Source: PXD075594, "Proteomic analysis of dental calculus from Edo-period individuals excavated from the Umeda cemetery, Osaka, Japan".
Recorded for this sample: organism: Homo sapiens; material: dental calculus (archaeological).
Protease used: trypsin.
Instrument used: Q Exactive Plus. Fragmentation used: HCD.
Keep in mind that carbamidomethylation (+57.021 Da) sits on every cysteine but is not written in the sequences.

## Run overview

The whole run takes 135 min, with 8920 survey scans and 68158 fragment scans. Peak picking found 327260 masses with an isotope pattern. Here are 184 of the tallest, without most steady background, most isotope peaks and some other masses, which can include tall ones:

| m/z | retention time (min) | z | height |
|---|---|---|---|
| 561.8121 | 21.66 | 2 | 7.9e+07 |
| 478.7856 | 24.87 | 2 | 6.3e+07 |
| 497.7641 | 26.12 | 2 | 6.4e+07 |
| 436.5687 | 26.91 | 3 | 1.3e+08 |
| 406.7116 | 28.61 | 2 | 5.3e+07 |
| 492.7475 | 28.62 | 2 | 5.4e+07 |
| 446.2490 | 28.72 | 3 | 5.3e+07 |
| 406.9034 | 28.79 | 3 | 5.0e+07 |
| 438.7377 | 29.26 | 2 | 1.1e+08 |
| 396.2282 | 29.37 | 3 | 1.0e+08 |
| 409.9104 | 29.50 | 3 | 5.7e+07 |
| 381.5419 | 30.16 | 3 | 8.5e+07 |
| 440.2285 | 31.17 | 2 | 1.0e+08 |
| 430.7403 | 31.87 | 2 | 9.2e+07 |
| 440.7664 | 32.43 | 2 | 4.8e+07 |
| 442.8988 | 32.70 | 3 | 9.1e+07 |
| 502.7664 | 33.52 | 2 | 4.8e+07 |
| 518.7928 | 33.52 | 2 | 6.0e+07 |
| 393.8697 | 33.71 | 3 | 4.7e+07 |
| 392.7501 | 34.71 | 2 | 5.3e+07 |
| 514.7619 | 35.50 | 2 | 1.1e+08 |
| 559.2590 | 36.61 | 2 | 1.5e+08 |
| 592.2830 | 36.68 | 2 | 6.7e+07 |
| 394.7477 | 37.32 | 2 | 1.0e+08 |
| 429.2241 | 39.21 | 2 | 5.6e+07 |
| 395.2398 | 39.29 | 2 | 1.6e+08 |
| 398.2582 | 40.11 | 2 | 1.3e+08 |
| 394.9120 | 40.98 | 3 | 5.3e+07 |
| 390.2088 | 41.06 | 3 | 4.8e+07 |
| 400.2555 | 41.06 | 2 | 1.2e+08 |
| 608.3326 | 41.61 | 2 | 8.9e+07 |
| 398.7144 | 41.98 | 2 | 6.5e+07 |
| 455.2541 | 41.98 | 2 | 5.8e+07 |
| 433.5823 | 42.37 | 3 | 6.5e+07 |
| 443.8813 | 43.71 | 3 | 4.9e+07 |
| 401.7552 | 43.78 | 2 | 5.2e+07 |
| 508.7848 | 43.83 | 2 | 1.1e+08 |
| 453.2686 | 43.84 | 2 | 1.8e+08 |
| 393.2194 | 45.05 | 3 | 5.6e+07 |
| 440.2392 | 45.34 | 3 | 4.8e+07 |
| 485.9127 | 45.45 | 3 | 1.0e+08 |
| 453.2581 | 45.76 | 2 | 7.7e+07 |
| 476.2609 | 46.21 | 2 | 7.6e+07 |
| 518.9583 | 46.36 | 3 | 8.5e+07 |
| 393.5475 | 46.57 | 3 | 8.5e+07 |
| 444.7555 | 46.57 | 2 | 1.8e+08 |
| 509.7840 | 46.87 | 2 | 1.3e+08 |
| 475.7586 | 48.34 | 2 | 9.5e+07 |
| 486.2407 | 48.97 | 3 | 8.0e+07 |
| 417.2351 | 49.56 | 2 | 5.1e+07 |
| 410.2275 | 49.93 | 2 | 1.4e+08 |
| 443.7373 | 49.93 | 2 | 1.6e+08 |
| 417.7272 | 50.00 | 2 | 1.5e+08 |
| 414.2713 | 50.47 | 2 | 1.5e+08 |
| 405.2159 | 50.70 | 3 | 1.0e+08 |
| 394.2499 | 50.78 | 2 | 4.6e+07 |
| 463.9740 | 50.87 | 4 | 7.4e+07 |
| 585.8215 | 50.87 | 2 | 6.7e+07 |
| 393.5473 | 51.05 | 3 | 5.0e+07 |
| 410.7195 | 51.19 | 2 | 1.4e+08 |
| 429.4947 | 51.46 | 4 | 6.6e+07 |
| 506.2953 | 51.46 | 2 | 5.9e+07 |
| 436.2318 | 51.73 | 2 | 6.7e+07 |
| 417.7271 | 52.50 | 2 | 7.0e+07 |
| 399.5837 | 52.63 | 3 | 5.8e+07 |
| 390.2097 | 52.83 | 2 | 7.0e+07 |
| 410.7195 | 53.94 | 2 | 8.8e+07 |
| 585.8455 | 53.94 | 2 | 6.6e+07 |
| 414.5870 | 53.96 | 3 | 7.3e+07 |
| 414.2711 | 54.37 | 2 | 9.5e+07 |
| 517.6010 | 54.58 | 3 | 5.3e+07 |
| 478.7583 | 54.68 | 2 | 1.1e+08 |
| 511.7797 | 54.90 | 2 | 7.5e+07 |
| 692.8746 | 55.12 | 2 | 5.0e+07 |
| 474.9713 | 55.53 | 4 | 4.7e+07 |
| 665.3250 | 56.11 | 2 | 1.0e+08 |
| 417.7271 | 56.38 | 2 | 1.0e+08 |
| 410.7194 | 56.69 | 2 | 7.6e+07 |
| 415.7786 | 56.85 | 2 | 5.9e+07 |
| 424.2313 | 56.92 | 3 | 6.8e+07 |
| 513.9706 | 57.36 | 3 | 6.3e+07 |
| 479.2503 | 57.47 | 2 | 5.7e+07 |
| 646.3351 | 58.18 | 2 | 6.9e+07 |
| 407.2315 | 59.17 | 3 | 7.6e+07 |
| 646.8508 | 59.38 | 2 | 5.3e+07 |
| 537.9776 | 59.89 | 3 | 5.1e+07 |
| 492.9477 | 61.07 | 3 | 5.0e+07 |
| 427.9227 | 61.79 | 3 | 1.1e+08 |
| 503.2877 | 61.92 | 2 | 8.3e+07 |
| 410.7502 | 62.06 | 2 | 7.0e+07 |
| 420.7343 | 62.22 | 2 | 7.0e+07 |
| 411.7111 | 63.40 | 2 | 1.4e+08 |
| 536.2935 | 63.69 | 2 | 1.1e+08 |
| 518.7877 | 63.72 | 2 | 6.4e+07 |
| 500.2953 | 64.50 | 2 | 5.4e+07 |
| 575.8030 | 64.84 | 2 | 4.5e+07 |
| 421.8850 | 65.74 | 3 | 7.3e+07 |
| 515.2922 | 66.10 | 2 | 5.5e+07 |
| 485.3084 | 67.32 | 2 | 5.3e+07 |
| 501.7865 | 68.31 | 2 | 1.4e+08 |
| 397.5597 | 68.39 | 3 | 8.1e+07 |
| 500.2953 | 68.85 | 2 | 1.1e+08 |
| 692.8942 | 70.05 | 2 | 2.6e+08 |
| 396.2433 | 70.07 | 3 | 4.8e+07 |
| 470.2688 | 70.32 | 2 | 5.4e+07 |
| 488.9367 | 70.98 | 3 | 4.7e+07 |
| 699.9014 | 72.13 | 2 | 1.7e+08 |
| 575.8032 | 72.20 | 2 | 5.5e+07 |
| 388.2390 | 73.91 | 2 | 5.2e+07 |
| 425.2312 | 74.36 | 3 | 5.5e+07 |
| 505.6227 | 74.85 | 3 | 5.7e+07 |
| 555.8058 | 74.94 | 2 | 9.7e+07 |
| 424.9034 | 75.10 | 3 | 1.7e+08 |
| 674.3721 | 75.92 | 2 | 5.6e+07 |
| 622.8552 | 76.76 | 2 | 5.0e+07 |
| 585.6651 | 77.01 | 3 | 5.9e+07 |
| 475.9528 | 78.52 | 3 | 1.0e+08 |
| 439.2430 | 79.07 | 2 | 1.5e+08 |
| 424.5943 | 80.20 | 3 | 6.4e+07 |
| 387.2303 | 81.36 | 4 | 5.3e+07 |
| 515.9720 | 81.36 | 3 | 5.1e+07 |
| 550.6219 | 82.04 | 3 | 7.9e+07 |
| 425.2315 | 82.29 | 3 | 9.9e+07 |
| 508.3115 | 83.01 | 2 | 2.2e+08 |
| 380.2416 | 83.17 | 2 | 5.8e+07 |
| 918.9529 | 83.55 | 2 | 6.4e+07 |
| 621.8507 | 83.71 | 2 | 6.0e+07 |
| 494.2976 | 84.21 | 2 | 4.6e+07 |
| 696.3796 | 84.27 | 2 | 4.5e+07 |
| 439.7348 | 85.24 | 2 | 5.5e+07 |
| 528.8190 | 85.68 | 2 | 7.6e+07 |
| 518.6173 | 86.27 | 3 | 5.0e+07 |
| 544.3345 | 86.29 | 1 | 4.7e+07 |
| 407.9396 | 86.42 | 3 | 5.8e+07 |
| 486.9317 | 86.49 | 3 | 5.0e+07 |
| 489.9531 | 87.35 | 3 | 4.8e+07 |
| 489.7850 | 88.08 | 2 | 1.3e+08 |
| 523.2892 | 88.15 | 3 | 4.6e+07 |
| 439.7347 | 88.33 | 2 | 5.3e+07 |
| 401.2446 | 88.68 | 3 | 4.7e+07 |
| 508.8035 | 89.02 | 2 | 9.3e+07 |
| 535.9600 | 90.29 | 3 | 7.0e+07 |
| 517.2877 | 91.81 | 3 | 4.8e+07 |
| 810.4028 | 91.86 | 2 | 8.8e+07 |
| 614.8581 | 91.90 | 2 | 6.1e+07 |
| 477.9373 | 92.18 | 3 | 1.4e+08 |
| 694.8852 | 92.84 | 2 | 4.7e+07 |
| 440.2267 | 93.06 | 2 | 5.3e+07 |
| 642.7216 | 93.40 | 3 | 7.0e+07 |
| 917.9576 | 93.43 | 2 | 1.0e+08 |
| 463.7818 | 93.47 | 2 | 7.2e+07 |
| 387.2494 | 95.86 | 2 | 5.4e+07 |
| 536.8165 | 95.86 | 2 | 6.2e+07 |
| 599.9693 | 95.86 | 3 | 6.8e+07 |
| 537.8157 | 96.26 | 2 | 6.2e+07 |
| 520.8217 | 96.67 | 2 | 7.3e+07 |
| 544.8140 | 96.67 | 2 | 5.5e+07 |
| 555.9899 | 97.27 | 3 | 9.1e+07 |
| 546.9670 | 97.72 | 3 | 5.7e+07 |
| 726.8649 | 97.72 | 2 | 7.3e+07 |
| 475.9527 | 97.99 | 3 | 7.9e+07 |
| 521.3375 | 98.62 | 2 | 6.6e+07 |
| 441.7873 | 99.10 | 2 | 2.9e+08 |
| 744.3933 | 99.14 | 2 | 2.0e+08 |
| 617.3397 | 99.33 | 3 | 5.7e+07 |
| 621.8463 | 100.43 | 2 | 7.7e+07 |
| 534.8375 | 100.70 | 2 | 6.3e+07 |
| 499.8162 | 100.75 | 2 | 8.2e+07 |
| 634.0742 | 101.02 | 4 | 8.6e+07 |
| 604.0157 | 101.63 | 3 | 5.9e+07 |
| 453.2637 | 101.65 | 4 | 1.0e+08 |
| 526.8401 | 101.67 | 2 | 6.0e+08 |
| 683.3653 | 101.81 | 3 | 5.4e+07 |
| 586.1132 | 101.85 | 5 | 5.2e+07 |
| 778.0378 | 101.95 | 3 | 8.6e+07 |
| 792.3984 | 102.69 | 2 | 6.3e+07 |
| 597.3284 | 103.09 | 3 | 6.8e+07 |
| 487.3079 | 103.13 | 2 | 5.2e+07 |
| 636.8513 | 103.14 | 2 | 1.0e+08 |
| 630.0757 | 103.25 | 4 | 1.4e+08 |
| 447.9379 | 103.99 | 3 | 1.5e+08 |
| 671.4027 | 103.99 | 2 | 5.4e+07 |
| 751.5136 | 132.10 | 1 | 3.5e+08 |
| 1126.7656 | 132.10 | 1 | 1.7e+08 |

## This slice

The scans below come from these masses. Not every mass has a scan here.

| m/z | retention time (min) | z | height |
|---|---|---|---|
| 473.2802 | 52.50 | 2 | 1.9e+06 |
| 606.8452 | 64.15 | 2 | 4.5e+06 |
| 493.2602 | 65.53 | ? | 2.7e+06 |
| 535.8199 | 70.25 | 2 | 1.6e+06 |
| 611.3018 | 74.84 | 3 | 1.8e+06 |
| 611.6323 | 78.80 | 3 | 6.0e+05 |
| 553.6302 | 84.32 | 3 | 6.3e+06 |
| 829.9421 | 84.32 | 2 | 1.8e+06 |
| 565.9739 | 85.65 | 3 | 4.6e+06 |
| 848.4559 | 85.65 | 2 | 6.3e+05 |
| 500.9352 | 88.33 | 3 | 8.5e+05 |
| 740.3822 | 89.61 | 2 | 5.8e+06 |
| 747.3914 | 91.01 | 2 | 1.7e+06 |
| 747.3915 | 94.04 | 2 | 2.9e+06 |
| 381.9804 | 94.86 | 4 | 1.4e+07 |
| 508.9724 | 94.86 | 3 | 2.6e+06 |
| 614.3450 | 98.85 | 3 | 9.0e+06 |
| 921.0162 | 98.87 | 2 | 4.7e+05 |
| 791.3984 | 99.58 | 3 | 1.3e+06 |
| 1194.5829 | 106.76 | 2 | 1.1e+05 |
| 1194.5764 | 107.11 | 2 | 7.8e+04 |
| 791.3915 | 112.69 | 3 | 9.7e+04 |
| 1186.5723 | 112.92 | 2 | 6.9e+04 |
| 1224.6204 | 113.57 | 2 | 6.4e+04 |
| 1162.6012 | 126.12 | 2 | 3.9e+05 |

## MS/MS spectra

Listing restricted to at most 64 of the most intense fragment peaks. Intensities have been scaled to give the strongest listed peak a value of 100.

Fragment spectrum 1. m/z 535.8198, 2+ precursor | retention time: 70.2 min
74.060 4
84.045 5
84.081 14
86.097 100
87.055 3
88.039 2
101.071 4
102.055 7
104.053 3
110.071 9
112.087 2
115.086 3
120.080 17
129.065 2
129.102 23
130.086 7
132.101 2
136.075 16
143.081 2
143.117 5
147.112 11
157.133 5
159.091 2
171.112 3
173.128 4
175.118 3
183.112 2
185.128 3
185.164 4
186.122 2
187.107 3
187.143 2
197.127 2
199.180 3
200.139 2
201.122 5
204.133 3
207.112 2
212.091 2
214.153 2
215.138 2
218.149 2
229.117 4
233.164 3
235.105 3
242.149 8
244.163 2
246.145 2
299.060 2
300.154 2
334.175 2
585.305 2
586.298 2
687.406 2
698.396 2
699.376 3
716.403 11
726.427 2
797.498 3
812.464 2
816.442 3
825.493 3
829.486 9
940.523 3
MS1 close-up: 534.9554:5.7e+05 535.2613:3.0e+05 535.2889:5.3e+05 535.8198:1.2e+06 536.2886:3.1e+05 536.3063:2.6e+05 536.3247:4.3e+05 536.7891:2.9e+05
Marked peaks:
| m/z | ion |
|---|---|
| 86.10 | immonium L/I |
| 716.40 | y_6 |
| 829.49 | y_7 |
| 242.15 | b_3 |
| 143.12 | GI-CO internal |
| 84.05 | immonium Q-NH3 |
| 201.12 | IS internal |
| 101.07 | a_2 |
| 173.13 | IS-CO internal |
| 229.12 | y_2-NH3 |
| 699.38 | y_6-NH3 |
| 171.11 | GI internal |
| 797.50 | a_8 |
| 87.06 | immonium N |
| 825.49 | b_8 |
| 698.40 | y_6-H2O |
| 129.07 | b_2 |
| 726.43 | b_7 |
| 246.15 | y_2 |
| 112.09 | immonium R-NH3 |
| 132.10 | y_1 |
| 183.11 | IS-H2O internal |
| 812.46 | y_7-NH3 |
| 214.15 | a_3 |
Candidate: AGIISRQVNL [confident]

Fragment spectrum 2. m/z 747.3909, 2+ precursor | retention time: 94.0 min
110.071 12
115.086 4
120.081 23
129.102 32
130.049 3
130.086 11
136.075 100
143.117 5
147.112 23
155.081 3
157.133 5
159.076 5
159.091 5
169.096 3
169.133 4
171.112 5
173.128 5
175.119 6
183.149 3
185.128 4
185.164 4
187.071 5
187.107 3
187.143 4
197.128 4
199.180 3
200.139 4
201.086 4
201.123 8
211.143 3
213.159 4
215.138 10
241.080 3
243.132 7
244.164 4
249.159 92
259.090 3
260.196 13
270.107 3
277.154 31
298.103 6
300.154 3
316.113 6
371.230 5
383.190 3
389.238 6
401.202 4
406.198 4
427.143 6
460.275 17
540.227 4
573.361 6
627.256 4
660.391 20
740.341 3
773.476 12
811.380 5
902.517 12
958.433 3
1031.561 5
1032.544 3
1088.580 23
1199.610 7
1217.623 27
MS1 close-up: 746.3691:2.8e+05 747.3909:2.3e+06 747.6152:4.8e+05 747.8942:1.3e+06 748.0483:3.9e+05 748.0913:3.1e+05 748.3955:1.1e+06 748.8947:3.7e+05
Marked peaks: none made
Candidate: no peptide assigned

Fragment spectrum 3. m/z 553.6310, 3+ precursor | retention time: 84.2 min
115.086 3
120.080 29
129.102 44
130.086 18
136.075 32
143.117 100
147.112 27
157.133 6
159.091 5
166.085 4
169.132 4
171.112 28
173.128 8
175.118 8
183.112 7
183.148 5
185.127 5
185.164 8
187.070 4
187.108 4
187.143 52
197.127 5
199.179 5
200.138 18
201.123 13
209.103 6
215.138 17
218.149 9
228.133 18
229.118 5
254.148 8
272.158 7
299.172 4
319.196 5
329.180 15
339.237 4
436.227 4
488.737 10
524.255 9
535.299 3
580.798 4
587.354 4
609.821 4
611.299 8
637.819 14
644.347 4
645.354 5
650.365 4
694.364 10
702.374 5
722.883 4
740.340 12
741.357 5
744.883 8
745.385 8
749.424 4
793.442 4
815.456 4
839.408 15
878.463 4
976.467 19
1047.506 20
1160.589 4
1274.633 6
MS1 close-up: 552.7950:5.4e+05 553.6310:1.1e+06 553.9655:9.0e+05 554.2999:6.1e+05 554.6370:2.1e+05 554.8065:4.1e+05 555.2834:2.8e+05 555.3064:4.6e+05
Marked peaks:
| m/z | ion |
|---|---|
| 143.12 | a_2 |
| 187.14 | IT-CO internal |
| 129.10 | y_1-H2O |
| 136.08 | immonium Y |
| 171.11 | b_2 |
| 147.11 | y_1 |
| 1047.51 | y_9 |
| 976.47 | y_8 |
| 200.14 | y_2-H2O |
| 228.13 | IN internal |
| 130.09 | y_1-NH3 |
| 215.14 | IT internal |
| 839.41 | y_7 |
| 329.18 | TIN internal |
| 637.82 | y_11^2+ |
| 201.12 | y_2-NH3 |
| 740.34 | y_6 |
| 488.74 | y_8^2+ |
| 694.36 | y_12^2+ |
| 218.15 | y_2 |
| 524.26 | y_9^2+ |
| 745.39 | y_13^2+ 13C |
| 611.30 | y_5 |
| 744.88 | y_13^2+ |
| 254.15 | b_3-H2O |
| 272.16 | b_3 |
| 157.13 | IA-CO internal |
| 1274.63 | y_11 |
| 209.10 | AH internal |
| 197.13 | IT-H2O internal |
| 185.13 | IA internal |
| 229.12 | VE internal |
| 319.20 | y_3 |
| 580.80 | y_10^2+ |
| 1160.59 | y_10 |
| 299.17 | NIA internal |
| 436.23 | NIAH internal |
Candidate: GITINIAHVEYETAK [confident]

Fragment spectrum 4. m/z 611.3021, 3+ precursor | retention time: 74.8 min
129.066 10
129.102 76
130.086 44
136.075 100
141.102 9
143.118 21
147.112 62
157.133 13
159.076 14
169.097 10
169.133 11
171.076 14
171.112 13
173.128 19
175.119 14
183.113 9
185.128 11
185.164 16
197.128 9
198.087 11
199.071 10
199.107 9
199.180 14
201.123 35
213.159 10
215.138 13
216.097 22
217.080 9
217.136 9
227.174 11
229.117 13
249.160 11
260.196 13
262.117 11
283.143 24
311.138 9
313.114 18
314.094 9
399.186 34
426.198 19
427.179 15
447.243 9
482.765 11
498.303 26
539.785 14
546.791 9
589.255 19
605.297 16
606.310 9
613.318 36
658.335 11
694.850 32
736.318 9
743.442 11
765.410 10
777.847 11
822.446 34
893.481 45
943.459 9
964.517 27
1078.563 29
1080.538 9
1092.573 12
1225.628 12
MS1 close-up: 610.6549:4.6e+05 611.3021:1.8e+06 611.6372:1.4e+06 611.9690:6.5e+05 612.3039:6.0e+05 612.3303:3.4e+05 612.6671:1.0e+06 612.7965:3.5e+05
Marked peaks:
| m/z | ion |
|---|---|
| 136.08 | immonium Y |
| 129.10 | y_1-H2O |
| 147.11 | y_1 |
| 893.48 | y_8 |
| 130.09 | y_1-NH3 |
| 613.32 | y_11^2+ |
| 201.12 | DI-CO internal |
| 822.45 | y_7 |
| 694.85 | y_12^2+ |
| 1078.56 | y_10 |
| 964.52 | y_9 |
| 283.14 | YF-CO internal |
| 216.10 | b_2 |
| 426.20 | b_4-H2O |
| 589.26 | b_5-H2O |
| 313.11 | b_3-H2O |
| 605.30 | p-H2O^3+ |
| 427.18 | b_4-NH3 |
| 539.79 | y_10^2+ |
| 260.20 | y_2 |
| 229.12 | DI internal |
| 1225.63 | y_11 |
| 777.85 | b_14-H2O^2+ |
| 482.77 | y_9^2+ |
| 262.12 | FN internal |
| 198.09 | b_2-H2O |
| 199.07 | b_2-NH3 |
| 129.07 | AG internal |
| 311.14 | YF internal |
| 447.24 | y_8^2+ |
| 314.09 | b_3-NH3 |
Candidate: QSDIYFNAAGDRAYLK [confident]

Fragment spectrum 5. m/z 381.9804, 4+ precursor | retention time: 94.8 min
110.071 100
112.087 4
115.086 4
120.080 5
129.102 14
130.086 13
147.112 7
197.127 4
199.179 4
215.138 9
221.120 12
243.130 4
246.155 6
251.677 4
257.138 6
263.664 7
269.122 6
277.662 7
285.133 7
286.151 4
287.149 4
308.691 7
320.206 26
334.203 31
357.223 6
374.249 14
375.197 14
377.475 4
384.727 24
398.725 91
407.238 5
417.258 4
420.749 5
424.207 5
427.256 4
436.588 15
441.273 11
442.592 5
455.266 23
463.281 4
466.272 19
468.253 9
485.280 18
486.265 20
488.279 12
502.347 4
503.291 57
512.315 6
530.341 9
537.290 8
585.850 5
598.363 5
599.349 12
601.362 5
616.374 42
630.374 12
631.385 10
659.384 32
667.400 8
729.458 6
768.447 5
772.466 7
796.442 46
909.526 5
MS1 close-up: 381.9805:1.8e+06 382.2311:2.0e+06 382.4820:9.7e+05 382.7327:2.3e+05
Marked peaks:
| m/z | ion |
|---|---|
| 110.07 | immonium H |
| 398.73 | b_6^2+ |
| 503.29 | y_4 |
| 796.44 | b_6 |
| 616.37 | y_5 |
| 334.20 | b_5^2+ |
| 455.27 | b_7^2+ |
| 486.27 | y_4-NH3 |
| 485.28 | y_4-H2O |
| 436.59 | b_10^3+ |
| 129.10 | y_1-H2O |
| 374.25 | y_3 |
| 130.09 | y_1-NH3 |
| 599.35 | y_5-NH3 |
| 221.12 | b_3^2+ |
| 530.34 | FRLL internal |
| 215.14 | LE-CO internal |
| 537.29 | b_4-NH3 |
| 667.40 | b_5 |
| 285.13 | b_2 |
| 308.69 | y_5^2+ |
| 277.66 | b_4^2+ |
| 147.11 | y_1 |
| 512.32 | RLLE internal |
| 357.22 | y_3-NH3 |
| 729.46 | y_6 |
| 257.14 | a_2 |
| 420.75 | y_7-H2O^2+ |
| 120.08 | immonium F |
| 598.36 | y_5-H2O |
| 768.45 | a_6 |
| 424.21 | b_3-NH3 |
| 909.53 | b_7 |
| 112.09 | immonium R-NH3 |
| 286.15 | ER internal |
| 243.13 | LE internal |
| 377.48 | p-H2O^4+ |
| 463.28 | y_11^3+ |
| 417.26 | FRL internal |
Candidate: HFRLLEILERAK [confident]

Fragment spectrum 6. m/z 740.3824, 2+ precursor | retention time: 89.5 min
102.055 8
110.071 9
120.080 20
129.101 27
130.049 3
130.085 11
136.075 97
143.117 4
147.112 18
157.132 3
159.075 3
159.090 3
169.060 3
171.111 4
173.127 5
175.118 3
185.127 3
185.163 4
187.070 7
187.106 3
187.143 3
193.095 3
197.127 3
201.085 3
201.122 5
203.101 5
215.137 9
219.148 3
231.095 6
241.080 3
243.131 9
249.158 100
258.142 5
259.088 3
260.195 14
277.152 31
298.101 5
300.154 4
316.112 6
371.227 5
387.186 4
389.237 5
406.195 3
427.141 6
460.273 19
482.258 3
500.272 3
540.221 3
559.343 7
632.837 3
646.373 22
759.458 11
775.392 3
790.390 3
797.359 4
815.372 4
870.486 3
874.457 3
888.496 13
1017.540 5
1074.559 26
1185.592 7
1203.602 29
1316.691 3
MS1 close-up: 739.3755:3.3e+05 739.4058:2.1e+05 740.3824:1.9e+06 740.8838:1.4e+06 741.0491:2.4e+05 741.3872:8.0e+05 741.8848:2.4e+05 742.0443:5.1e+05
Marked peaks:
| m/z | ion |
|---|---|
| 249.16 | a_2 |
| 136.08 | immonium Y |
| 277.15 | b_2 |
| 1203.60 | y_11 |
| 129.10 | y_1-H2O |
| 1074.56 | y_10 |
| 646.37 | y_6 |
| 460.27 | y_4 |
| 147.11 | y_1 |
| 260.20 | y_2 |
| 888.50 | y_8 |
| 759.46 | y_7 |
| 130.09 | y_1-NH3 |
| 243.13 | LE internal |
| 215.14 | LE-CO internal |
| 102.06 | immonium E |
| 1185.59 | y_11-H2O |
| 559.34 | y_5 |
| 187.07 | EG internal |
| 231.10 | EE-CO internal |
| 316.11 | EGE internal |
| 371.23 | y_3-H2O |
| 389.24 | y_3 |
| 1017.54 | y_9 |
| 201.12 | LS internal |
| 173.13 | LS-CO internal |
| 258.14 | SVA internal |
| 298.10 | EGE-H2O internal |
| 171.11 | VA internal |
| 143.12 | VA-CO internal |
| 300.15 | LEG internal |
| 387.19 | SVAE internal |
| 406.20 | b_3 |
| 169.06 | EG-H2O internal |
| 159.08 | EG-CO internal |
| 1316.69 | y_12 |
| 241.08 | EE-H2O internal |
| 201.09 | AE internal |
| 500.27 | y_9-H2O^2+ |
| 187.11 | SV internal |
| 870.49 | y_8-H2O |
| 259.09 | EE internal |
Candidate: YLEGEELSVAELK [confident]

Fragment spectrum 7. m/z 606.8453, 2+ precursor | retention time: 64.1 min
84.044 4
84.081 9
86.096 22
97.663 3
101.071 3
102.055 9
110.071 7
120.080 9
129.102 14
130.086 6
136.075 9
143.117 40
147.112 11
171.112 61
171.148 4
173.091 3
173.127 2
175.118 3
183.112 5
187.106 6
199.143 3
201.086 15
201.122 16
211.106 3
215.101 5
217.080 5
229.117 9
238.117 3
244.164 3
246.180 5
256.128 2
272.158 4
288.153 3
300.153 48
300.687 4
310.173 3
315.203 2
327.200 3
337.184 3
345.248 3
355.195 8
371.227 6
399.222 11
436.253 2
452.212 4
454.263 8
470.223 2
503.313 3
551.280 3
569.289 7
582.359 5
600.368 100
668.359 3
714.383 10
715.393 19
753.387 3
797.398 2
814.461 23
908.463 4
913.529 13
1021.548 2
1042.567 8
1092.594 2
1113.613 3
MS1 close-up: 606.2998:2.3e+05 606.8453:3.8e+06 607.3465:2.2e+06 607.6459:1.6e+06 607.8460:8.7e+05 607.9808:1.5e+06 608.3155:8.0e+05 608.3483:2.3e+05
Marked peaks:
| m/z | ion |
|---|---|
| 600.37 | y_6 |
| 171.11 | b_2 |
| 300.15 | b_3 |
| 143.12 | a_2 |
| 814.46 | y_8 |
| 715.39 | y_7 |
| 201.12 | TV internal |
| 201.09 | AE internal |
| 129.10 | y_1-H2O |
| 913.53 | y_9 |
| 147.11 | y_1 |
| 399.22 | b_4 |
| 84.08 | immonium K-NH3 |
| 102.06 | immonium E |
| 229.12 | EV internal |
| 355.20 | PGTV internal |
| 1042.57 | y_10 |
| 454.26 | PGTVV internal |
| 371.23 | a_4 |
| 130.09 | y_1-NH3 |
| 187.11 | VD-CO internal |
| 582.36 | y_6-H2O |
| 215.10 | VD internal |
| 183.11 | TV-H2O internal |
| 246.18 | y_2 |
| 272.16 | a_3 |
| 84.04 | immonium E-H2O |
| 300.69 | y_6^2+ |
| 171.15 | VV-CO internal |
| 1113.61 | y_11 |
| 345.25 | y_3 |
| 238.12 | PGT-H2O internal |
| 173.09 | AE-CO internal |
| 503.31 | y_5 |
| 199.14 | VV internal |
| 211.11 | EV-H2O internal |
| 173.13 | TV-CO internal |
| 256.13 | PGT internal |
Candidate: VAEVVDPGTVVK [confident]

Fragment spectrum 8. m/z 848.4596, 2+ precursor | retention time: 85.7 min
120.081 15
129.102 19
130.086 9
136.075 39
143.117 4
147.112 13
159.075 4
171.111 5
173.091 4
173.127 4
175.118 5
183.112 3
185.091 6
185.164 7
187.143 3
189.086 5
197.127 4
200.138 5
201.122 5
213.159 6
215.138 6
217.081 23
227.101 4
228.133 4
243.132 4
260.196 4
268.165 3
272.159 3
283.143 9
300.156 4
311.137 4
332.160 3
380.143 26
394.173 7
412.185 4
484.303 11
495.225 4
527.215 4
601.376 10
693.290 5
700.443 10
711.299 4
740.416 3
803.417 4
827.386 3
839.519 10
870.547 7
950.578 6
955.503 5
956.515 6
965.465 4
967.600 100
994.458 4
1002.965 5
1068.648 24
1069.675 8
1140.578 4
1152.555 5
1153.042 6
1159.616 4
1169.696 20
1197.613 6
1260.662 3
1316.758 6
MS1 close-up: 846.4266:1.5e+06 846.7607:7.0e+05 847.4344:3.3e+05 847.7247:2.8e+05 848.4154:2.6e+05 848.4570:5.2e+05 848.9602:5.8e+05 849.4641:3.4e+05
Marked peaks:
| m/z | ion |
|---|---|
| 967.60 | y_9 |
| 136.08 | immonium Y |
| 380.14 | b_3 |
| 1068.65 | y_10 |
| 217.08 | b_2 |
| 1169.70 | y_11 |
| 129.10 | y_1-H2O |
| 120.08 | immonium F |
| 147.11 | y_1 |
| 484.30 | y_9^2+ |
| 700.44 | y_6 |
| 601.38 | y_5 |
| 130.09 | y_1-NH3 |
| 283.14 | YF-CO internal |
| 185.16 | IV-CO internal |
| 394.17 | YFT-H2O internal |
| 870.55 | y_8 |
| 950.58 | y_9-NH3 |
| 1316.76 | y_12 |
| 213.16 | IV internal |
| 189.09 | a_2 |
| 171.11 | GI internal |
| 1152.56 | b_11 |
| 711.30 | b_6-H2O |
| 311.14 | YF internal |
| 143.12 | GI-CO internal |
| 412.19 | YFT internal |
| 527.22 | b_4 |
| 300.16 | TTP internal |
| 740.42 | y_13^2+ |
| 268.17 | PGI internal |
Candidate: SEYFTTPGIVGRLQK [confident]

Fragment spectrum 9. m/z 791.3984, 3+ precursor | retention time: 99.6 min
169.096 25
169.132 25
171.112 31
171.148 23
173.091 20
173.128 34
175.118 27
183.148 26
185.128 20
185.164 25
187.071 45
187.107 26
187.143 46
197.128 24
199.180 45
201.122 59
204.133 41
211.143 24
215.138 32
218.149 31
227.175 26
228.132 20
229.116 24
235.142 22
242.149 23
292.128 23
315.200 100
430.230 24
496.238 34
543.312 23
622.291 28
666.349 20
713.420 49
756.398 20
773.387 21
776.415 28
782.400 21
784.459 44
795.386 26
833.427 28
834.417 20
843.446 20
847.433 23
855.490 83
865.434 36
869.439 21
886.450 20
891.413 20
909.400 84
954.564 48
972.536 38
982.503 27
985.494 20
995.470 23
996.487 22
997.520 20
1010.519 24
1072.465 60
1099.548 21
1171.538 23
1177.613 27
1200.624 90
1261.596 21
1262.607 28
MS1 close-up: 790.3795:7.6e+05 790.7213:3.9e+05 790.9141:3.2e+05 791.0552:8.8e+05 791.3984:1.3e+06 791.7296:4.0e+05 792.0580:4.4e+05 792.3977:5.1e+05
Marked peaks:
| m/z | ion |
|---|---|
| 315.20 | y_3 |
| 1200.62 | y_12 |
| 909.40 | b_10 |
| 855.49 | y_9 |
| 1072.47 | b_11 |
| 201.12 | y_2-NH3 |
| 713.42 | y_7 |
| 954.56 | y_10 |
| 784.46 | y_8 |
| 218.15 | y_2 |
| 622.29 | b_7 |
| 430.23 | y_4 |
| 543.31 | y_5 |
| 995.47 | y_20-NH3^2+ |
| 1171.54 | b_12 |
| 242.15 | VAA internal |
Candidate: GHGLDAATGEYVDMVAAGIIDPAK via the M+1 peak [probable]

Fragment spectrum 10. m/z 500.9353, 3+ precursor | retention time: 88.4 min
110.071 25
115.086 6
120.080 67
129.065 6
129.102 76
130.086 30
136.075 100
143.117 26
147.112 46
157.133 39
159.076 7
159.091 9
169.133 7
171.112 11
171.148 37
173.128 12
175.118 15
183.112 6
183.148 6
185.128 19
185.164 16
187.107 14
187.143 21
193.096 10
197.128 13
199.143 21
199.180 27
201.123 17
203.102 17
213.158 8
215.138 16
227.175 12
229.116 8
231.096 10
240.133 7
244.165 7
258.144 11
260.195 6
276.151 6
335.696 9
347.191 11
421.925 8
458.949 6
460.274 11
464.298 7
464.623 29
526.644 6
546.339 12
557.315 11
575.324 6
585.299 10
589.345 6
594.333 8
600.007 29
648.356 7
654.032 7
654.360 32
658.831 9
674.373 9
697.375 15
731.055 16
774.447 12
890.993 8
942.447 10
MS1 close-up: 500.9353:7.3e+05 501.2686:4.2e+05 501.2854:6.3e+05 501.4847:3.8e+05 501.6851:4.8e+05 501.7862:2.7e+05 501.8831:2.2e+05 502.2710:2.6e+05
Marked peaks:
| m/z | ion |
|---|---|
| 129.10 | y_1-H2O |
| 147.11 | y_1 |
| 157.13 | a_2 |
| 130.09 | y_1-NH3 |
| 185.13 | b_2 |
| 460.27 | y_4 |
| 347.19 | y_3 |
| 258.14 | y_2-H2O |
| 585.30 | b_5 |
| 942.45 | b_8 |
| 674.37 | y_6 |
| 658.83 | y_11^2+ |
| 276.15 | y_2 |
Candidate: ALQ[Deamidated]RDIEDVLAEK [probable]

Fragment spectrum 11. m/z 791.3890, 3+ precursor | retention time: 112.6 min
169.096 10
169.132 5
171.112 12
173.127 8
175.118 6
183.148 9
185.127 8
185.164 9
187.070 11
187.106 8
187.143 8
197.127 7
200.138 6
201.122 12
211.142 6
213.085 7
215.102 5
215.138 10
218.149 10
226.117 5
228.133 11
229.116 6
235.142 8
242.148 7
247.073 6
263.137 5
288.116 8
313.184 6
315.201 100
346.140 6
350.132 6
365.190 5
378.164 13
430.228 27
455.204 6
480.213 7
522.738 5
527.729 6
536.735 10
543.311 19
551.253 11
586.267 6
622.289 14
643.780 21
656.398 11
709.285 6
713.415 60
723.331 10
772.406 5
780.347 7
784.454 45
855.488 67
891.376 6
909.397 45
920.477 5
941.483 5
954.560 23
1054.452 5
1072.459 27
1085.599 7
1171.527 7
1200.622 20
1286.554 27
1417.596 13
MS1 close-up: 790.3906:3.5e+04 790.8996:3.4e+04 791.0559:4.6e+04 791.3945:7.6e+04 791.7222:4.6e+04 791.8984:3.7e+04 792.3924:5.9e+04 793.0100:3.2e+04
Marked peaks:
| m/z | ion |
|---|---|
| 315.20 | y_3 |
| 855.49 | y_9 |
| 713.42 | y_7 |
| 784.45 | y_8 |
| 909.40 | b_10 |
| 430.23 | y_4 |
| 1072.46 | b_11 |
| 1286.55 | b_13 |
| 954.56 | y_10 |
| 643.78 | b_13^2+ |
| 1200.62 | y_12 |
| 543.31 | y_5 |
| 622.29 | b_7 |
| 378.16 | YVD internal |
| 1417.60 | b_14 |
| 171.11 | GL internal |
| 201.12 | y_2-NH3 |
| 656.40 | y_6 |
| 187.07 | DA internal |
| 551.25 | b_6 |
| 723.33 | b_8 |
| 169.10 | PA internal |
| 536.74 | b_11^2+ |
| 218.15 | y_2 |
| 288.12 | TGE internal |
| 235.14 | YV-CO internal |
| 187.11 | VD-CO internal |
| 1171.53 | b_12 |
| 242.15 | VAA internal |
| 480.21 | b_5 |
| 213.09 | DP internal |
| 1085.60 | y_11 |
| 780.35 | b_9 |
| 313.18 | AAGI internal |
| 350.13 | GEY internal |
| 586.27 | b_12^2+ |
| 346.14 | VDM internal |
| 200.14 | y_2-H2O |
| 527.73 | b_11-H2O^2+ |
| 891.38 | b_10-H2O |
| 455.20 | b_10^2+ |
| 247.07 | DM internal |
| 229.12 | LD internal |
| 263.14 | YV internal |
| 365.19 | b_4 |
| 215.10 | VD internal |
| 1054.45 | b_11-H2O |
Candidate: GHGLDAATGEYVDMVAAGIIDPAK via the M+1 peak [confident]

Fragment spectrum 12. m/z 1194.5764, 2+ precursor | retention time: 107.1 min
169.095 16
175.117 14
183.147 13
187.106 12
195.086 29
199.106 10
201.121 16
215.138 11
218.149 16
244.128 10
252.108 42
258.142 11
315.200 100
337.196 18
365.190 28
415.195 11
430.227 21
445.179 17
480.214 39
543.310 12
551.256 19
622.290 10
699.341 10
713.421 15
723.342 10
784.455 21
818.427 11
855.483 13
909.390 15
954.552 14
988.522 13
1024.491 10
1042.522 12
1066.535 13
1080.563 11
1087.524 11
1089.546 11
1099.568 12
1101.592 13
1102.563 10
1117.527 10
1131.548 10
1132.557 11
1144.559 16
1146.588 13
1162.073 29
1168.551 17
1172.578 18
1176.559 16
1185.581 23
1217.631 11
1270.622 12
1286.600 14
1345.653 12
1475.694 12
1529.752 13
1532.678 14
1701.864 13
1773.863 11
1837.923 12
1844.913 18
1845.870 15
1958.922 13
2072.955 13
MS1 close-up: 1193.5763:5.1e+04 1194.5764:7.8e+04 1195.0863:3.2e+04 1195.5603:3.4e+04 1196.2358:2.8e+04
Marked peaks:
| m/z | ion |
|---|---|
| 315.20 | y_3 |
| 252.11 | b_3 |
| 480.21 | b_5 |
| 1162.07 | p-CH4SO^2+ |
| 195.09 | b_2 |
| 365.19 | b_4 |
| 1185.58 | p-NH3^2+ |
| 430.23 | y_4 |
| 784.46 | y_8 |
| 551.26 | b_6 |
| 337.20 | a_4 |
| 218.15 | y_2 |
| 201.12 | y_2-NH3 |
| 169.10 | PA internal |
| 713.42 | y_7 |
| 909.39 | b_10 |
| 954.55 | y_10 |
| 1532.68 | b_15 |
| 1701.86 | y_17-CH4SO |
| 855.48 | y_9 |
| 2072.96 | b_21 |
| 1101.59 | y_11 |
| 543.31 | y_5 |
| 244.13 | AAT internal |
| 723.34 | b_8 |
| 622.29 | b_7 |
Candidate: GHGLDAATGEYVDM[Oxidation]VAAGIIDPAK via the M+1 peak [confident]

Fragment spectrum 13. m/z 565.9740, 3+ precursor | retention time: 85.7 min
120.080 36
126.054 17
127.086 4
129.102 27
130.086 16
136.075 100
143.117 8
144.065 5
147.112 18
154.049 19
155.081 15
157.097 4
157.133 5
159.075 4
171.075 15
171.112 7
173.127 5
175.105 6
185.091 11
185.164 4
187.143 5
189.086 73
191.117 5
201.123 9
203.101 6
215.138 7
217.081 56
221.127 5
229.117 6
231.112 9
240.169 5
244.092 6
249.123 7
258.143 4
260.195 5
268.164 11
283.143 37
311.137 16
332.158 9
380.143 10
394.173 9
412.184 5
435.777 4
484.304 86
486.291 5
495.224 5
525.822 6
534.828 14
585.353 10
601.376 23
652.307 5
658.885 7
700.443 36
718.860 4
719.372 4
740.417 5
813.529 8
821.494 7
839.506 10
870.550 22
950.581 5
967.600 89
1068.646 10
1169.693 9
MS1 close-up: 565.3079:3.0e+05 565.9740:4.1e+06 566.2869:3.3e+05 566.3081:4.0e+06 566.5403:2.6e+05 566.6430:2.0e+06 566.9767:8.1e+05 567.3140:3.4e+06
The same neutral mass as scan 8, at another charge and at about the same time. Shared peaks include that scan's y_5, y_6, y_8, y_9, y_9^2+, y_10, y_11 and y_13^2+.
Marked peaks:
| m/z | ion |
|---|---|
| 136.08 | immonium Y |
| 967.60 | y_9 |
| 484.30 | y_9^2+ |
| 189.09 | a_2 |
| 217.08 | b_2 |
| 283.14 | YF-CO internal |
| 700.44 | y_6 |
| 120.08 | immonium F |
| 129.10 | y_1-H2O |
| 601.38 | y_5 |
| 870.55 | y_8 |
| 147.11 | y_1 |
| 311.14 | YF internal |
| 130.09 | y_1-NH3 |
| 155.08 | PG internal |
| 534.83 | y_10^2+ |
| 268.16 | PGI internal |
| 185.09 | TT-H2O internal |
| 585.35 | y_11^2+ |
| 1068.65 | y_10 |
| 380.14 | b_3 |
| 231.11 | FT-H2O internal |
| 1169.69 | y_11 |
| 394.17 | YFT-H2O internal |
| 813.53 | y_7 |
| 143.12 | GI-CO internal |
| 171.11 | GI internal |
| 658.89 | y_12^2+ |
| 249.12 | FT internal |
| 175.11 | TT-CO internal |
| 525.82 | y_10-H2O^2+ |
| 203.10 | TT internal |
| 950.58 | y_9-NH3 |
| 412.18 | YFT internal |
| 221.13 | FT-CO internal |
| 740.42 | y_13^2+ |
| 435.78 | y_8^2+ |
| 127.09 | PG-CO internal |
| 258.14 | y_2-NH3 |
| 157.10 | VG internal |
Candidate: SEYFTTPGIVGRLQK [confident]

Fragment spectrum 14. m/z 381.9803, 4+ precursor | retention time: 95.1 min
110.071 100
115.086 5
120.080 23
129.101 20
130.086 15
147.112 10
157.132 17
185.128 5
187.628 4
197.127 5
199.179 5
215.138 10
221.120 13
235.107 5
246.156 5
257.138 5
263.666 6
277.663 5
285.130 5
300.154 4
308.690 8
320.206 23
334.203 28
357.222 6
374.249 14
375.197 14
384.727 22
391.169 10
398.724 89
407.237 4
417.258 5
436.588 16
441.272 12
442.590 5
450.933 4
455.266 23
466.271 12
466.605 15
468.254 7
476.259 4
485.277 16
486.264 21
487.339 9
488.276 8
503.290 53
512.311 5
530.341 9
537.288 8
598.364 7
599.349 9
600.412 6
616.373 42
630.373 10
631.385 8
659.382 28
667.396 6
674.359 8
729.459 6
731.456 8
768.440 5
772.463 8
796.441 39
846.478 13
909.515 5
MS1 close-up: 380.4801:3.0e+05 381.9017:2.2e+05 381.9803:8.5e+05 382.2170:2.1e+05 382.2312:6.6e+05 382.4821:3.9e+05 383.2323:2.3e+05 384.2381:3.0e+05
The same precursor as scan 5 and at about the same time. The peaks in common include scan 5's b_7^2+, b_10^3+, y_1, y_3, y_4, y_5, y_5^2+ and y_6.
Marked peaks:
| m/z | ion |
|---|---|
| 110.07 | immonium H |
| 398.72 | b_6^2+ |
| 503.29 | y_4 |
| 616.37 | y_5 |
| 796.44 | b_6 |
| 334.20 | b_5^2+ |
| 455.27 | b_7^2+ |
| 120.08 | immonium F |
| 486.26 | y_4-NH3 |
| 129.10 | y_1-H2O |
| 485.28 | y_4-H2O |
| 436.59 | b_10^3+ |
| 130.09 | y_1-NH3 |
| 374.25 | y_3 |
| 221.12 | b_3^2+ |
| 147.11 | y_1 |
| 530.34 | FRLL internal |
| 599.35 | y_5-NH3 |
| 308.69 | y_5^2+ |
| 537.29 | b_4-NH3 |
| 598.36 | y_5-H2O |
| 357.22 | y_3-NH3 |
| 667.40 | b_5 |
| 729.46 | y_6 |
| 257.14 | a_2 |
| 417.26 | FRL internal |
| 285.13 | b_2 |
| 277.66 | b_4^2+ |
| 187.63 | y_3^2+ |
Candidate: HFRLLEILERAK [confident]

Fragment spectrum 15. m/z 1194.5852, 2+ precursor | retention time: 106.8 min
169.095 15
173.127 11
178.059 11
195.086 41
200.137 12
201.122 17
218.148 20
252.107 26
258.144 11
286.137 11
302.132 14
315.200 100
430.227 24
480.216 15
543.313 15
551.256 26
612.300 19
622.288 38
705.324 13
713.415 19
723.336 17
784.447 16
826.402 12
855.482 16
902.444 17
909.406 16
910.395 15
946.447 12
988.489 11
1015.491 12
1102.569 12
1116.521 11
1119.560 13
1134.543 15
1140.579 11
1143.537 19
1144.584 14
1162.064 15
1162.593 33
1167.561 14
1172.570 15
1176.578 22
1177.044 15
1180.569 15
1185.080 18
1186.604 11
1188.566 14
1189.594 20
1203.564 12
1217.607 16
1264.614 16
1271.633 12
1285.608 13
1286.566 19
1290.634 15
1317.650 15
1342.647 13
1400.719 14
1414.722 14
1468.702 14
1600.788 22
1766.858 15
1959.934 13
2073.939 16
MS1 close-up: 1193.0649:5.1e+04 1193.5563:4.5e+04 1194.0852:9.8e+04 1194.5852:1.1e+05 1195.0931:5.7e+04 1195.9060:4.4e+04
Marked peaks:
| m/z | ion |
|---|---|
| 315.20 | y_3 |
| 195.09 | b_2 |
| 622.29 | b_7 |
| 551.26 | b_6 |
| 252.11 | b_3 |
| 430.23 | y_4 |
| 218.15 | y_2 |
| 713.42 | y_7 |
| 1286.57 | b_13 |
| 1185.08 | p-H2O^2+ |
| 201.12 | y_2-NH3 |
| 723.34 | b_8 |
| 855.48 | y_9 |
| 784.45 | y_8 |
| 909.41 | b_10 |
| 169.10 | PA internal |
| 1162.06 | p-CH4SO^2+ |
| 543.31 | y_5 |
| 480.22 | b_5 |
| 705.32 | b_8-H2O |
| 200.14 | y_2-H2O |
| 286.14 | GLD internal |
Candidate: GHGLDAATGEYVDM[Oxidation]VAAGIIDPAK via the M+1 peak [confident]

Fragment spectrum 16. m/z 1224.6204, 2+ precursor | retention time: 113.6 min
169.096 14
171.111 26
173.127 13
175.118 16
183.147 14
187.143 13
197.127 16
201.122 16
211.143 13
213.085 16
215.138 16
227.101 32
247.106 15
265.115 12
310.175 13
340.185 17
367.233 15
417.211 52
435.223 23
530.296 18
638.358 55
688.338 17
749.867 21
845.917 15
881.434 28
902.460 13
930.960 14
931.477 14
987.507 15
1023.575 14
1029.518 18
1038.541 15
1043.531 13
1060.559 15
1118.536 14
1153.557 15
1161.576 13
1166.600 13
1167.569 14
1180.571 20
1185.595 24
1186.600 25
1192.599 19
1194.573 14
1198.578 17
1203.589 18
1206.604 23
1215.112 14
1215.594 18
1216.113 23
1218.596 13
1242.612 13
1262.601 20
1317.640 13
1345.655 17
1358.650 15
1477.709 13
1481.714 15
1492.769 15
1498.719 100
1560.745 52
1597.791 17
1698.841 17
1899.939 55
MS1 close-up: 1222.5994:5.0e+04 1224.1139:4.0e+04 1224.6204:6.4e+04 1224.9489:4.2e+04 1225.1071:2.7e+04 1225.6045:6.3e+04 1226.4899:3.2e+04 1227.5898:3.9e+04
Marked peaks:
| m/z | ion |
|---|---|
| 1899.94 | y_17 |
| 638.36 | y_6 |
| 417.21 | b_4-H2O |
| 1560.75 | y_14 |
| 171.11 | b_2 |
| 1186.60 | y_11 13C |
| 1185.60 | y_11 |
| 435.22 | b_4 |
| 1262.60 | b_11 |
| 1215.59 | p-NH3^2+ |
| 530.30 | b_5-H2O |
| 340.19 | LPE internal |
| 1215.11 | p-H2O^2+ |
Candidate: AVYTLPELPYDYAALEPHISGK via the M+1 peak [possible]

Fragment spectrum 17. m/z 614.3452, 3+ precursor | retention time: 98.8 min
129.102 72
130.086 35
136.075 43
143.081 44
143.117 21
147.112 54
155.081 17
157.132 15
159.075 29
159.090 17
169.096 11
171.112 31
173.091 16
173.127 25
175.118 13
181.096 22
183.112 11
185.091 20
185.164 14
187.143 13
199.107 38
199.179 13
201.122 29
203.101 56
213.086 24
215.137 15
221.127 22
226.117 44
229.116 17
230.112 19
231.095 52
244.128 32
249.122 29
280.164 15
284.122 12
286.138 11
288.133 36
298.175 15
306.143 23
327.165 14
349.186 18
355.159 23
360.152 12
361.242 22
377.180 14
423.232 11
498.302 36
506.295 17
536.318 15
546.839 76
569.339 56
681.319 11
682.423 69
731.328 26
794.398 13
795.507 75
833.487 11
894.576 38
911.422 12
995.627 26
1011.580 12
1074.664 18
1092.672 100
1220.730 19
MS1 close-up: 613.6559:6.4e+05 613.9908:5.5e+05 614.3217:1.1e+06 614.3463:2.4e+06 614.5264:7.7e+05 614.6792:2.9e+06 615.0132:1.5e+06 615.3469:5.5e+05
Marked peaks:
| m/z | ion |
|---|---|
| 1092.67 | y_10 |
| 546.84 | y_10^2+ |
| 795.51 | y_7 |
| 129.10 | y_1-H2O |
| 682.42 | y_6 |
| 203.10 | TE-CO internal |
| 569.34 | y_5 |
| 147.11 | y_1 |
| 231.10 | TE internal |
| 226.12 | b_3-H2O |
| 143.08 | b_2 |
| 894.58 | y_8 |
| 199.11 | PT internal |
| 498.30 | y_4 |
| 288.13 | FTG-H2O internal |
| 130.09 | y_1-NH3 |
| 244.13 | b_3 |
| 171.11 | PT-CO internal |
| 201.12 | TV internal |
| 159.08 | TG internal |
| 249.12 | FT internal |
| 731.33 | b_8-H2O |
| 995.63 | y_9 |
| 173.13 | TV-CO internal |
| 213.09 | TE-H2O internal |
| 306.14 | FTG internal |
| 355.16 | b_4-H2O |
| 221.13 | FT-CO internal |
| 181.10 | PT-H2O internal |
| 361.24 | y_3 |
| 230.11 | TGA internal |
| 1220.73 | y_12 |
| 1074.66 | y_10-H2O |
| 155.08 | AT-H2O internal |
| 173.09 | AT internal |
| 215.14 | TI internal |
| 280.16 | PTV-H2O internal |
| 298.18 | PTV internal |
| 327.17 | TGAP internal |
| 377.18 | FTGA internal |
| 187.14 | TI-CO internal |
| 423.23 | LAHT internal |
| 169.10 | AP internal |
| 183.11 | TV-H2O internal |
Candidate: AATEFTGAPTVILAHTIK [confident]

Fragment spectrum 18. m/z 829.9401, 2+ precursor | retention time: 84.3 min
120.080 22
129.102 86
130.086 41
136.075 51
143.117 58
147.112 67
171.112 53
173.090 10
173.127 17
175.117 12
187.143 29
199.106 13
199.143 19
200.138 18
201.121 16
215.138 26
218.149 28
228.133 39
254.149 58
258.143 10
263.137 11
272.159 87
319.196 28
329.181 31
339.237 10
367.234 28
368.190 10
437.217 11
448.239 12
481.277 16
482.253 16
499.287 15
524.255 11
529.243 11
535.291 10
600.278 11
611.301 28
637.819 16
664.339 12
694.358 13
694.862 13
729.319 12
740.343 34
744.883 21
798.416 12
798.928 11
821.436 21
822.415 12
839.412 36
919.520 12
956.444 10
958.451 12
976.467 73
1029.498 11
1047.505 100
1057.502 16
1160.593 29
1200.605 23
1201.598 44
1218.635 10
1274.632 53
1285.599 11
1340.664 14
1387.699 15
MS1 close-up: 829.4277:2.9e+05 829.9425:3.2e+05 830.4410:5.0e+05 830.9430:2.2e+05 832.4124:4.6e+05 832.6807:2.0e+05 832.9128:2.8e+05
Same neutral mass as scan 3, at another charge and at about the same time. The peaks in common include that scan's y_8, y_9, y_9^2+, y_10, y_11, y_11^2+, y_12^2+ and y_13^2+.
Marked peaks:
| m/z | ion |
|---|---|
| 1047.51 | y_9 |
| 272.16 | b_3 |
| 129.10 | y_1-H2O |
| 976.47 | y_8 |
| 147.11 | y_1 |
| 254.15 | b_3-H2O |
| 143.12 | a_2 |
| 171.11 | b_2 |
| 1274.63 | y_11 |
| 136.08 | immonium Y |
| 130.09 | y_1-NH3 |
| 228.13 | IN internal |
| 839.41 | y_7 |
| 740.34 | y_6 |
| 329.18 | TIN internal |
| 187.14 | IT-CO internal |
| 1160.59 | y_10 |
| 218.15 | y_2 |
| 611.30 | y_5 |
| 319.20 | y_3 |
| 367.23 | b_4-H2O |
| 215.14 | IT internal |
| 744.88 | y_13^2+ |
| 200.14 | y_2-H2O |
| 637.82 | y_11^2+ |
| 481.28 | b_5-H2O |
| 482.25 | b_5-NH3 |
| 201.12 | y_2-NH3 |
| 499.29 | b_5 |
| 694.86 | y_12^2+ 13C |
| 694.36 | y_12^2+ |
| 448.24 | y_4 |
| 958.45 | y_8-H2O |
| 524.26 | y_9^2+ |
| 1029.50 | y_9-H2O |
| 173.09 | TA internal |
Candidate: GITINIAHVEYETAK [confident]

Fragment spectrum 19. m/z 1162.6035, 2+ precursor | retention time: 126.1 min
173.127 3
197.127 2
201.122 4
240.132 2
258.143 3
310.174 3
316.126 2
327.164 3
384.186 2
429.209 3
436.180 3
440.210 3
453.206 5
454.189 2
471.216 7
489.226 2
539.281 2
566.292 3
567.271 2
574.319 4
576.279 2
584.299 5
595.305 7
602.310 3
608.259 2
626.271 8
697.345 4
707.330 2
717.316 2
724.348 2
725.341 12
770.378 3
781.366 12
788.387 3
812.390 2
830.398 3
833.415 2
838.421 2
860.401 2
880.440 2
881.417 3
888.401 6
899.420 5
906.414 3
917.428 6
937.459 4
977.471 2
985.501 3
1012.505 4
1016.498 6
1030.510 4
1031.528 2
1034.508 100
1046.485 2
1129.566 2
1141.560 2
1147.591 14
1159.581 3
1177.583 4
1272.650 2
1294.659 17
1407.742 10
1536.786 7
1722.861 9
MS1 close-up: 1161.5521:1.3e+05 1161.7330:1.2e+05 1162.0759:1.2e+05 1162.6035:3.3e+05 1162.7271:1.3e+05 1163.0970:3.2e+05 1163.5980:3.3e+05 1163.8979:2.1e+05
Marked peaks:
| m/z | ion |
|---|---|
| 1034.51 | y_10 |
| 1294.66 | y_12 |
| 1147.59 | y_11 |
| 781.37 | y_7 |
| 1407.74 | y_13 |
| 1722.86 | y_15 |
| 1536.79 | y_14 |
| 471.22 | b_6-H2O |
| 595.31 | y_5 |
| 917.43 | b_9 |
| 1016.50 | y_10-H2O |
| 584.30 | b_7-H2O |
| 899.42 | b_9-H2O |
| 937.46 | y_9 |
| 201.12 | b_2 |
| 574.32 | a_7 |
| 1177.58 | b_11 |
| 1030.51 | b_10 |
| 1012.51 | b_10-H2O |
| 602.31 | b_7 |
| 770.38 | b_8-H2O |
| 429.21 | IWE internal |
| 788.39 | b_8 |
| 258.14 | b_3 |
| 310.17 | y_2 |
| 440.21 | PGVGE internal |
| 173.13 | a_2 |
| 327.16 | b_4-H2O |
| 880.44 | y_8 |
| 724.35 | y_6 |
| 316.13 | WE internal |
| 489.23 | b_6 |
| 1272.65 | b_12-H2O |
| 576.28 | WEIF internal |
| 240.13 | b_3-H2O |
Candidate: SLGSSGIWEIFIPGVGEGEVYK [probable]

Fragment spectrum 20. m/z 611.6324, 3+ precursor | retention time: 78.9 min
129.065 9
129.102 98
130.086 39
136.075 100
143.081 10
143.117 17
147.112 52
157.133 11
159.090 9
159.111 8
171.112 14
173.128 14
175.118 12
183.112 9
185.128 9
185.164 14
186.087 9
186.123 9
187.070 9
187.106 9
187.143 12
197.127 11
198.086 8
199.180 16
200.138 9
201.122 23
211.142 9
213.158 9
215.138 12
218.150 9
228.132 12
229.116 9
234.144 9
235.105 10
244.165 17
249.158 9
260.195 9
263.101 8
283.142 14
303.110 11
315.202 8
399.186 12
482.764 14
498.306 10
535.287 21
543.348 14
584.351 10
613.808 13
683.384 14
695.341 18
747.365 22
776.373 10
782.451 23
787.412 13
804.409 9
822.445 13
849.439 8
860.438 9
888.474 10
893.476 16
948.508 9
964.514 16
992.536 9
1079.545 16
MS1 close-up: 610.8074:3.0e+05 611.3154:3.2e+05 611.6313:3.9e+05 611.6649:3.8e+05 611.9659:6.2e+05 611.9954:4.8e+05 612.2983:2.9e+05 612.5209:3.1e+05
Relative to scan 4, the neutral mass is about 0.99 Da heavier. Shared peaks include scan 4's y_1, y_2, y_7, y_8, y_9 and y_9^2+. Shifted by that mass, divided by the ion's charge: that scan's y_10 to 1079.55, y_11^2+ to 613.81, y_12^2+ to 695.34.
Marked peaks:
| m/z | ion |
|---|---|
| 136.08 | immonium Y |
| 129.10 | y_1-H2O |
| 147.11 | y_1 |
| 130.09 | y_1-NH3 |
| 695.34 | y_12^2+ |
| 1079.55 | y_10 |
| 893.48 | y_8 |
| 964.51 | y_9 |
| 482.76 | y_9^2+ |
| 613.81 | y_11^2+ |
| 822.45 | y_7 |
| 260.20 | y_2 |
| 198.09 | b_2-H2O |
Candidate: QSDIYFN[Deamidated]AAGDRAYLK [confident]

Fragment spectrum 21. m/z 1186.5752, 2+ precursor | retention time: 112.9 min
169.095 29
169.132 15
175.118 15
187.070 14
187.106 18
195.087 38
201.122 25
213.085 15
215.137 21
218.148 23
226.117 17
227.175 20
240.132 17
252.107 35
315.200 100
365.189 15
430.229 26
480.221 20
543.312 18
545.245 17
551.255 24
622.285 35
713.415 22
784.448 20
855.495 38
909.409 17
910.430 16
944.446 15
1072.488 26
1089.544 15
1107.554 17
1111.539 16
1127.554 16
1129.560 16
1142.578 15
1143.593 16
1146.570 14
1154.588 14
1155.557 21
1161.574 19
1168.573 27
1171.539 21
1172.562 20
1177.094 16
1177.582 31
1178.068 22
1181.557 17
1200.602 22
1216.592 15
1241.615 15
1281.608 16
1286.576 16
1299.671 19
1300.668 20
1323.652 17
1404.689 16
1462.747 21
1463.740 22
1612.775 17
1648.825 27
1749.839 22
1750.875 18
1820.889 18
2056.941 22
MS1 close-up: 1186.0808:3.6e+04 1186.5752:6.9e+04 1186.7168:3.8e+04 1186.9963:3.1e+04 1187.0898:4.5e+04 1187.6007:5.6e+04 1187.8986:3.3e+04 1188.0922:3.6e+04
Marked peaks:
| m/z | ion |
|---|---|
| 315.20 | y_3 |
| 855.50 | y_9 |
| 195.09 | b_2 |
| 252.11 | b_3 |
| 622.29 | b_7 |
| 1177.58 | p-NH3^2+ |
| 169.10 | PA internal |
| 1648.83 | y_16 |
| 430.23 | y_4 |
| 1072.49 | b_11 |
| 201.12 | y_2-NH3 |
| 551.26 | b_6 |
| 218.15 | y_2 |
| 1749.84 | y_17 |
| 2056.94 | b_21 |
| 1463.74 | y_14 13C |
| 713.42 | y_7 |
| 1171.54 | b_12 |
| 1462.75 | y_14 |
| 784.45 | y_8 |
| 480.22 | b_5 |
| 227.18 | II internal |
| 1820.89 | y_18 |
| 543.31 | y_5 |
| 909.41 | b_10 |
| 1286.58 | b_13 |
| 1177.09 | p-H2O^2+ |
| 213.09 | DP internal |
| 365.19 | b_4 |
| 187.07 | DA internal |
Candidate: GHGLDAATGEYVDMVAAGIIDPAK via the M+1 peak [probable]

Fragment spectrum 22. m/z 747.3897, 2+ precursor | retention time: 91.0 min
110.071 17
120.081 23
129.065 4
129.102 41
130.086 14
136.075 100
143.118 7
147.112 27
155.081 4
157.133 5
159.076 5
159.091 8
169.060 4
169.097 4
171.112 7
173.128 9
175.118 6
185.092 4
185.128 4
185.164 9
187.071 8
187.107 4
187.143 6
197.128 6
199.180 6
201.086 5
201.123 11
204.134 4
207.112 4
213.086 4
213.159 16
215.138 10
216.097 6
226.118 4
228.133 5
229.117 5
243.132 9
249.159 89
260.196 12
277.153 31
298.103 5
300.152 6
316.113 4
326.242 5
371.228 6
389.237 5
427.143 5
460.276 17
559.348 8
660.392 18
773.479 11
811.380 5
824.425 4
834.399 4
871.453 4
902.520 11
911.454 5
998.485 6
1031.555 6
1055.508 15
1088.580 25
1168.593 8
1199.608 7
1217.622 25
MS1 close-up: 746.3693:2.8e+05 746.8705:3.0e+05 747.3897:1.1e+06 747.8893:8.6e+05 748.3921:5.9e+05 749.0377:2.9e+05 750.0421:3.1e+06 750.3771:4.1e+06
Marked peaks: none made
Candidate: unidentified

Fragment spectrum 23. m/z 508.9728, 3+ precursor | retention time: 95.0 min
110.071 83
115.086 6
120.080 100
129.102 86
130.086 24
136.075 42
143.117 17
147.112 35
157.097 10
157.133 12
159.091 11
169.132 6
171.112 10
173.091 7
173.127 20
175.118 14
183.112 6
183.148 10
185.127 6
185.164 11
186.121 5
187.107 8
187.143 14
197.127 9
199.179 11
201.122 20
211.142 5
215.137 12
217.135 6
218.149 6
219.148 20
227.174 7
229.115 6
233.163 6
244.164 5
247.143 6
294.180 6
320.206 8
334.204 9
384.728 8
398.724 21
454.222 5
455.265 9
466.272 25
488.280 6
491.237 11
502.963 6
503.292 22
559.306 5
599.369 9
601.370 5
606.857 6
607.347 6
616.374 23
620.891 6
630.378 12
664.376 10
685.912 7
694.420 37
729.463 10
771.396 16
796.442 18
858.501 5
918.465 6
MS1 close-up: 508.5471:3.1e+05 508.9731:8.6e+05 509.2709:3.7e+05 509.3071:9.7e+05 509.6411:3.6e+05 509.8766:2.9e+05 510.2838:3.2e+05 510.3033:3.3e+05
Same neutral mass as scan 5, at another charge and at about the same time. Shared peaks include scan 5's b_5^2+, b_6, b_6^2+, b_7^2+, y_1, y_4, y_5 and y_6.
Marked peaks:
| m/z | ion |
|---|---|
| 120.08 | immonium F |
| 129.10 | y_1-H2O |
| 110.07 | immonium H |
| 694.42 | y_11^2+ |
| 147.11 | y_1 |
| 130.09 | y_1-NH3 |
| 616.37 | y_5 |
| 503.29 | y_4 |
| 398.72 | b_6^2+ |
| 201.12 | y_2-NH3 |
| 796.44 | b_6 |
| 199.18 | LL-CO internal |
| 729.46 | y_6 |
| 455.27 | b_7^2+ |
| 334.20 | b_5^2+ |
| 227.17 | LL internal |
| 685.91 | y_11-NH3^2+ |
| 620.89 | y_10^2+ |
| 218.15 | y_2 |
| 502.96 | p-H2O^3+ |
| 858.50 | y_7 |
Candidate: HFRLLEILERAK [confident]

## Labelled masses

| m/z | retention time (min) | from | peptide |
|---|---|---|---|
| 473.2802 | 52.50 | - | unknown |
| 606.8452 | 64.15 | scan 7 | VAEVVDPGTVVK |
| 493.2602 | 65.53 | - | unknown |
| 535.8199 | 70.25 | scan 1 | AGIISRQVNL |
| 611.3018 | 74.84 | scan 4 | QSDIYFNAAGDRAYLK |
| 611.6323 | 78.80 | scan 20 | QSDIYFN[Deamidated]AAGDRAYLK |
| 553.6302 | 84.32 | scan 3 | GITINIAHVEYETAK |
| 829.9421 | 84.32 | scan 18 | GITINIAHVEYETAK |
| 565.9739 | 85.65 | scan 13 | SEYFTTPGIVGRLQK |
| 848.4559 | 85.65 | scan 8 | SEYFTTPGIVGRLQK |
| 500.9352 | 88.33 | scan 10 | ALQ[Deamidated]RDIEDVLAEK |
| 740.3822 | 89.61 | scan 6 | YLEGEELSVAELK |
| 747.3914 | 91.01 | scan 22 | unknown |
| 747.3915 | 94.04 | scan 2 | unknown |
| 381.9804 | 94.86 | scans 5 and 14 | HFRLLEILERAK |
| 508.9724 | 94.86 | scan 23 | HFRLLEILERAK |
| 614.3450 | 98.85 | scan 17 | AATEFTGAPTVILAHTIK |
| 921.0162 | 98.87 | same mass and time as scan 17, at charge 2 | AATEFTGAPTVILAHTIK |
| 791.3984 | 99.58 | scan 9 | GHGLDAATGEYVDMVAAGIIDPAK via the M+1 peak |
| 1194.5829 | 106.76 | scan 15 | GHGLDAATGEYVDM[Oxidation]VAAGIIDPAK via the M+1 peak |
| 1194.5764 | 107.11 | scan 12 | GHGLDAATGEYVDM[Oxidation]VAAGIIDPAK via the M+1 peak |
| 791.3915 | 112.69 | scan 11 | GHGLDAATGEYVDMVAAGIIDPAK via the M+1 peak |
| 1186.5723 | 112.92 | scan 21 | GHGLDAATGEYVDMVAAGIIDPAK via the M+1 peak |
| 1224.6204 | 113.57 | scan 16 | AVYTLPELPYDYAALEPHISGK via the M+1 peak (uncertain) |
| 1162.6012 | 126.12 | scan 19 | SLGSSGIWEIFIPGVGEGEVYK |